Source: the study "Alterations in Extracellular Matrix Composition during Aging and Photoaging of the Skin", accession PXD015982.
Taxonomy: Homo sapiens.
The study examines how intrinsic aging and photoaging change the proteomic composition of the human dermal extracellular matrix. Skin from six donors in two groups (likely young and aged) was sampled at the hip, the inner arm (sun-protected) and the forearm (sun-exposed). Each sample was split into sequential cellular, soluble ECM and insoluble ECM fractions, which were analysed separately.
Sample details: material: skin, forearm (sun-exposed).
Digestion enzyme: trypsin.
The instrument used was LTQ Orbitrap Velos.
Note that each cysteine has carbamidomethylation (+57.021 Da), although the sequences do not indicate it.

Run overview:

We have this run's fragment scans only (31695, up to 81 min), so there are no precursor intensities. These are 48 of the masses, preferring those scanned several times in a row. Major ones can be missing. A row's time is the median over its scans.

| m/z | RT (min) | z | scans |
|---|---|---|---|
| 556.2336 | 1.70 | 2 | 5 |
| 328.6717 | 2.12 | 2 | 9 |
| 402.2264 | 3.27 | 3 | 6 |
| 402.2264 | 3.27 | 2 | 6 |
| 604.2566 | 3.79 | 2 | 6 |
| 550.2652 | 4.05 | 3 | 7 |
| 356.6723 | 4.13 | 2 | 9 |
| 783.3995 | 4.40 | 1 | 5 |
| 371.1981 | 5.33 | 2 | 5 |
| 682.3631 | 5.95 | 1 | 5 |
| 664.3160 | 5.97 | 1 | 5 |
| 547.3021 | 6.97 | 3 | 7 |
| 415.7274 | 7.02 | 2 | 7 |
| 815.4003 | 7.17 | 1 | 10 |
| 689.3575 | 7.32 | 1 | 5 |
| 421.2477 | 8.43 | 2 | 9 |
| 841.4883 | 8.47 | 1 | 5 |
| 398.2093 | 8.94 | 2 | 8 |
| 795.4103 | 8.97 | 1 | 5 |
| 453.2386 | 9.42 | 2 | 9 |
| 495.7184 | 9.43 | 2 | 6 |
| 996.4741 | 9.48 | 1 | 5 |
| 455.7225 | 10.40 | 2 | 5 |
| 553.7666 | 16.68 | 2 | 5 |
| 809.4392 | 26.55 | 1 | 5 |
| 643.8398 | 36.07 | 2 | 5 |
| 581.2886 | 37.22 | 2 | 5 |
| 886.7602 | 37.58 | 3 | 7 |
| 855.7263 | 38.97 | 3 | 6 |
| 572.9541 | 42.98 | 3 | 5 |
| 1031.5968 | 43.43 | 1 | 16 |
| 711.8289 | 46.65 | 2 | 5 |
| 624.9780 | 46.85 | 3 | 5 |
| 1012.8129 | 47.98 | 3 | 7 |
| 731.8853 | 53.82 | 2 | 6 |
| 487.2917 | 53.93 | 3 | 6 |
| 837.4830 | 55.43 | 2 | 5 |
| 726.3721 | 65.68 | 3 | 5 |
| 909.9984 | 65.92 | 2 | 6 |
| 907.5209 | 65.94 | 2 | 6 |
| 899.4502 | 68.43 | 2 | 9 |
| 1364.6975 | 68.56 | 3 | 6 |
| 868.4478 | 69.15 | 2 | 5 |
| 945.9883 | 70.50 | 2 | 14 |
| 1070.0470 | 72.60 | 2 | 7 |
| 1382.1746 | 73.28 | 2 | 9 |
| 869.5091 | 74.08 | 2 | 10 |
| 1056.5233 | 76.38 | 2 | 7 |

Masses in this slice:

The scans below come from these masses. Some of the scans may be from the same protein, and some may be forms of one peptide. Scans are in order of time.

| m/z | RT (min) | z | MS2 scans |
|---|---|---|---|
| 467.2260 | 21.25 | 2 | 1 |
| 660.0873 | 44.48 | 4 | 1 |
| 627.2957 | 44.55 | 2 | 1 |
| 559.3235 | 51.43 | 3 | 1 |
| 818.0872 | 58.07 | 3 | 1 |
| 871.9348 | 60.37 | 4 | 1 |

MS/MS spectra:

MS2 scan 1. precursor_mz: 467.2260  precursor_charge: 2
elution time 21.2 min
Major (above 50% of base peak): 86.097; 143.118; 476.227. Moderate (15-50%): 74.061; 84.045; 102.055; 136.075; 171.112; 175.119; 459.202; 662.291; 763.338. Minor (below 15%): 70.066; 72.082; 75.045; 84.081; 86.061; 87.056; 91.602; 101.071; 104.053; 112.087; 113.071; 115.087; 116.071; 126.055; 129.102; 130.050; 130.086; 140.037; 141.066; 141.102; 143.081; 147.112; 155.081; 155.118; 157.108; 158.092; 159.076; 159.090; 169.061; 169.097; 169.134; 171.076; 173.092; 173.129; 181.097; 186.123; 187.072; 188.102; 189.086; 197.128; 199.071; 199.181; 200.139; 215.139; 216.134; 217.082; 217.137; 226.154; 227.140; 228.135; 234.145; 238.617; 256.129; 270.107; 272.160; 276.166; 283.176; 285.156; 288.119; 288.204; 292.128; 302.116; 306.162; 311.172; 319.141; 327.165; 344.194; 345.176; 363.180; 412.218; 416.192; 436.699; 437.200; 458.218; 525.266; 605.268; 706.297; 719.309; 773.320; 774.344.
Ranking:
1. GLTGEPGM[Oxidation]R (confidence 55%)
2. GLTGEP[Oxidation]GMR (confidence 45%)
These differ only in where the modification sits.
Protein: Collagen alpha-1(XVII) chain (COL17A1, Q9UMD9)
Peak identities (best match): 70.066 -> Imm-P, 74.061 -> Imm-T, 84.045 -> Imm-E-H2O, 86.097 -> Imm-L/I, 102.055 -> Imm-E, 104.053 -> Imm-M, 112.087 -> Imm-R-NH3, 141.066 -> internal-TG-H2O, 143.118 -> a2+, 155.081 -> internal-PG, 157.108 -> y1-H2O+, 158.092 -> y1-NH3+, 159.076 -> internal-TG, 169.061 -> internal-GE-H2O, 171.112 -> b2+, 175.119 -> y1+, 187.072 -> internal-GE, 197.128 -> internal-LT-H2O, 215.139 -> internal-LT, 238.617 -> y4++, 270.107 -> internal-TGE-H2O, 272.160 -> b3+, 288.119 -> internal-TGE, 302.116 -> internal-PGM[Oxidation], 311.172 -> b4-H2O+, 458.218 -> b5+, 459.202 -> y4-NH3+, 476.227 -> y4+, 605.268 -> y5+, 662.291 -> y6+, 763.338 -> y7+

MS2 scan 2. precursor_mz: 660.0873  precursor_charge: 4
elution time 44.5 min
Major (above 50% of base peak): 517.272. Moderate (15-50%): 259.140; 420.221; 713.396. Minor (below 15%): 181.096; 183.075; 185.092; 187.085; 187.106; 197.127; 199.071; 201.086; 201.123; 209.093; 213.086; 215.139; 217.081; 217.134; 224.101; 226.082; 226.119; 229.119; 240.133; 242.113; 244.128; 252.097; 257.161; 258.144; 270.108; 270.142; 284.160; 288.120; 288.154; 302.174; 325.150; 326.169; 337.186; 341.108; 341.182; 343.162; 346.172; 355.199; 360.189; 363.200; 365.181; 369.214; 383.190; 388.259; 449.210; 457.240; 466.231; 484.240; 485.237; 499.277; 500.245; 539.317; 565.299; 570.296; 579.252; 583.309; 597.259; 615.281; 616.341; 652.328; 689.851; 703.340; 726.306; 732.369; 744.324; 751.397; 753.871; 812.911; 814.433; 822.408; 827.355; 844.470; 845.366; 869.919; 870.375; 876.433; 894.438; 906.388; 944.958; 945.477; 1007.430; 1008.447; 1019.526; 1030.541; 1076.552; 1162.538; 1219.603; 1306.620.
Ranking:
1. EASITVSVLHGTHSGPSYTPVPGSTR (confidence 90%)
Protein: Basement membrane-specific heparan sulfate proteoglycan core protein (HSPG2, P98160)
Peak identities: 183.075 -> b2-H2O+, 185.092 -> internal-PS, 187.106 -> internal-VS, 197.127 -> internal-PV, 201.086 -> b2+, 201.123 -> internal-SI, 215.139 -> internal-IT, 224.101 -> internal-SGP-H2O, 242.113 -> internal-SGP, 259.140 -> y5++, 270.108 -> b3-H2O+, 270.142 -> internal-TVS-H2O, 288.120 -> b3+, 288.154 -> internal-TVS, 341.182 -> internal-VPGS, 343.162 -> internal-PGST, 346.172 -> y3-NH3+, 363.200 -> y3+, 383.190 -> b4-H2O+, 420.221 -> y4+, 484.240 -> b5-H2O+, 500.245 -> y5-NH3+, 517.272 -> y5+, 583.309 -> b6-H2O+, 616.341 -> y6+, 713.396 -> y7+, 814.433 -> y8+

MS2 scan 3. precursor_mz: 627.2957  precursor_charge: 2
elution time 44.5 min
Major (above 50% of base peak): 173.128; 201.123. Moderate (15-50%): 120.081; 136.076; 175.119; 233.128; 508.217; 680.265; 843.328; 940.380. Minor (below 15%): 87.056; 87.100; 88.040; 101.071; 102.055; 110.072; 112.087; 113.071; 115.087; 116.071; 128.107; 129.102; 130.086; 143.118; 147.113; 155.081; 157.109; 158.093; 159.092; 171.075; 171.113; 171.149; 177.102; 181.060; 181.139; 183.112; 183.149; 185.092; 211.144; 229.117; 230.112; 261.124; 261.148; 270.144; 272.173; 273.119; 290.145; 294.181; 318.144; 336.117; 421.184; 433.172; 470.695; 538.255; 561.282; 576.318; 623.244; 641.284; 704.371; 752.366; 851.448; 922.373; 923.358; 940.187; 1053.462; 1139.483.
Ranking:
1. SILPYGDSMDR (confidence 99%)
Protein: Collagen alpha-1(XVII) chain (COL17A1, Q9UMD9)
Peak identities: 88.040 -> Imm-D, 112.087 -> Imm-R-NH3, 136.076 -> Imm-Y, 157.109 -> y1-H2O+, 158.093 -> y1-NH3+, 173.128 -> a2+, 175.119 -> y1+, 183.112 -> b2-H2O+, 183.149 -> internal-LP-CO, 201.123 -> b2+, 211.144 -> internal-LP, 233.128 -> internal-PY-CO, 261.124 -> internal-PY, 273.119 -> y2-NH3+, 290.145 -> y2+, 318.144 -> internal-PYG, 336.117 -> internal-YGD, 421.184 -> y3+, 433.172 -> internal-PYGD, 470.695 -> y8++, 508.217 -> y4+, 623.244 -> y5+, 680.265 -> y6+, 843.328 -> y7+, 922.373 -> y8-H2O+, 923.358 -> y8-NH3+, 940.380 -> y8+, 1053.462 -> y9+

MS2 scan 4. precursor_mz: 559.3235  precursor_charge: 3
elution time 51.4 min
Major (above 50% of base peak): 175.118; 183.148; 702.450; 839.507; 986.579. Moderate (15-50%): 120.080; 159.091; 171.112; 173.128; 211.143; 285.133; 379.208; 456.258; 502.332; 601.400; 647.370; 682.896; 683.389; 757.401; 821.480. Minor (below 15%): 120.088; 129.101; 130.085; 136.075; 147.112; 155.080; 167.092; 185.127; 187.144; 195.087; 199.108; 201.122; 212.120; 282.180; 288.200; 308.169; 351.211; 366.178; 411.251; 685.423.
Ranking:
1. TPLALGHFHTVTLLR (confidence 99%)
Protein: Basement membrane-specific heparan sulfate proteoglycan core protein (HSPG2, P98160)
Peak identities: 120.080 -> Imm-F, 167.092 -> internal-GH-CO, 171.112 -> a2+, 173.128 -> internal-TV-CO, 175.118 -> y1+, 183.148 -> internal-PL-CO, 185.127 -> internal-LA, 195.087 -> internal-GH, 199.108 -> b2+, 201.122 -> internal-TV, 211.143 -> internal-PL, 282.180 -> internal-PLA, 285.133 -> internal-HF, 288.200 -> y2+, 308.169 -> internal-LGH, 379.208 -> internal-ALGH, 411.251 -> y7-H2O++, 502.332 -> y4+, 601.400 -> y5+, 647.370 -> y11++, 682.896 -> y12++, 685.423 -> y6-NH3+, 702.450 -> y6+, 839.507 -> y7+, 986.579 -> y8+

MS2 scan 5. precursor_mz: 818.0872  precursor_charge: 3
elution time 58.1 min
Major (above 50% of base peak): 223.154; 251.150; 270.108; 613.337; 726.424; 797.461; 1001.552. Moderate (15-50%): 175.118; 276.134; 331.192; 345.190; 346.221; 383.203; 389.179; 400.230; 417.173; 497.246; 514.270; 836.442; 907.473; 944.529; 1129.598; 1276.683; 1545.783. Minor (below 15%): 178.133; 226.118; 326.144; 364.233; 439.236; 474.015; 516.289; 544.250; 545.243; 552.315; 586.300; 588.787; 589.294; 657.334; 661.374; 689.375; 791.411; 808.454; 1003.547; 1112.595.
Ranking:
1. HLISTHFAPGDFQGFALVNPQR (confidence 99%)
Protein: Basement membrane-specific heparan sulfate proteoglycan core protein (HSPG2, P98160)
Peak identities: 175.118 -> y1+, 223.154 -> a2+, 226.118 -> internal-PQ, 251.150 -> b2+, 270.108 -> internal-PGD, 276.134 -> internal-FQ, 326.144 -> internal-STH, 345.190 -> b6++, 346.221 -> b3-H2O+, 364.233 -> b3+, 383.203 -> y3-NH3+, 400.230 -> y3+, 417.173 -> internal-PGDF, 497.246 -> y4-NH3+, 514.270 -> y4+, 552.315 -> b5+, 588.787 -> b11++, 589.294 -> b11++ 13C, 613.337 -> y5+, 661.374 -> a6+, 689.375 -> b6+, 726.424 -> y6+, 797.461 -> y7+, 836.442 -> b7+, 907.473 -> b8+, 944.529 -> y8+, 1001.552 -> y9+, 1112.595 -> y10-NH3+, 1129.598 -> y10+, 1276.683 -> y11+, 1545.783 -> y14+

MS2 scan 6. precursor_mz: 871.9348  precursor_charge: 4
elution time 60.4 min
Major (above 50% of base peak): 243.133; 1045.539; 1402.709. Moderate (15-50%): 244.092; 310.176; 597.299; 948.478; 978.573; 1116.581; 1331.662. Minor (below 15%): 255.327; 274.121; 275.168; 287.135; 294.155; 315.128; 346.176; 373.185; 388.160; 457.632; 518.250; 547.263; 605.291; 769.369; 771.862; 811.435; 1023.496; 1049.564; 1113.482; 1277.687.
Ranking:
1. IESSSASLANGHTLDLNCLVASQAPHTITWYK (confidence 90%)
Protein: Basement membrane-specific heparan sulfate proteoglycan core protein (HSPG2, P98160)
Peak identities: 243.133 -> b2+, 274.121 -> internal-CL, 287.135 -> internal-ASQ, 310.176 -> y2+, 388.160 -> internal-LNC, 597.299 -> y4+, 811.435 -> y6+, 948.478 -> y7+, 1023.496 -> y28+++, 1045.539 -> y8+, 1116.581 -> y9+, 1331.662 -> y11+, 1402.709 -> y12+

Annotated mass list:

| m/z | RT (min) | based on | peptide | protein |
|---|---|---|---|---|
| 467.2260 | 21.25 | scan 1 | GLTGEPGM[Oxidation]R (site uncertain) | COL17A1 |
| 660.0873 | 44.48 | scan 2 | EASITVSVLHGTHSGPSYTPVPGSTR | HSPG2 |
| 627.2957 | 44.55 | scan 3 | SILPYGDSMDR | COL17A1 |
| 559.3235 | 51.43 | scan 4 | TPLALGHFHTVTLLR | HSPG2 |
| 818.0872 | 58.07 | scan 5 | HLISTHFAPGDFQGFALVNPQR | HSPG2 |
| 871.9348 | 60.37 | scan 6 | IESSSASLANGHTLDLNCLVASQAPHTITWYK | HSPG2 |

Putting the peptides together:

- Scans 1 and 3: 2 peptides of Collagen alpha-1(XVII) chain (COL17A1, Q9UMD9). These scans cover residues 508-518 and 719-727 of its 1497 residues.
- Scans 2, 4, 5 and 6: 4 peptides of Basement membrane-specific heparan sulfate proteoglycan core protein (HSPG2, P98160). These scans cover residues 1342-1363, 2127-2152, 2538-2569 and 3750-3764 of its 4391 residues.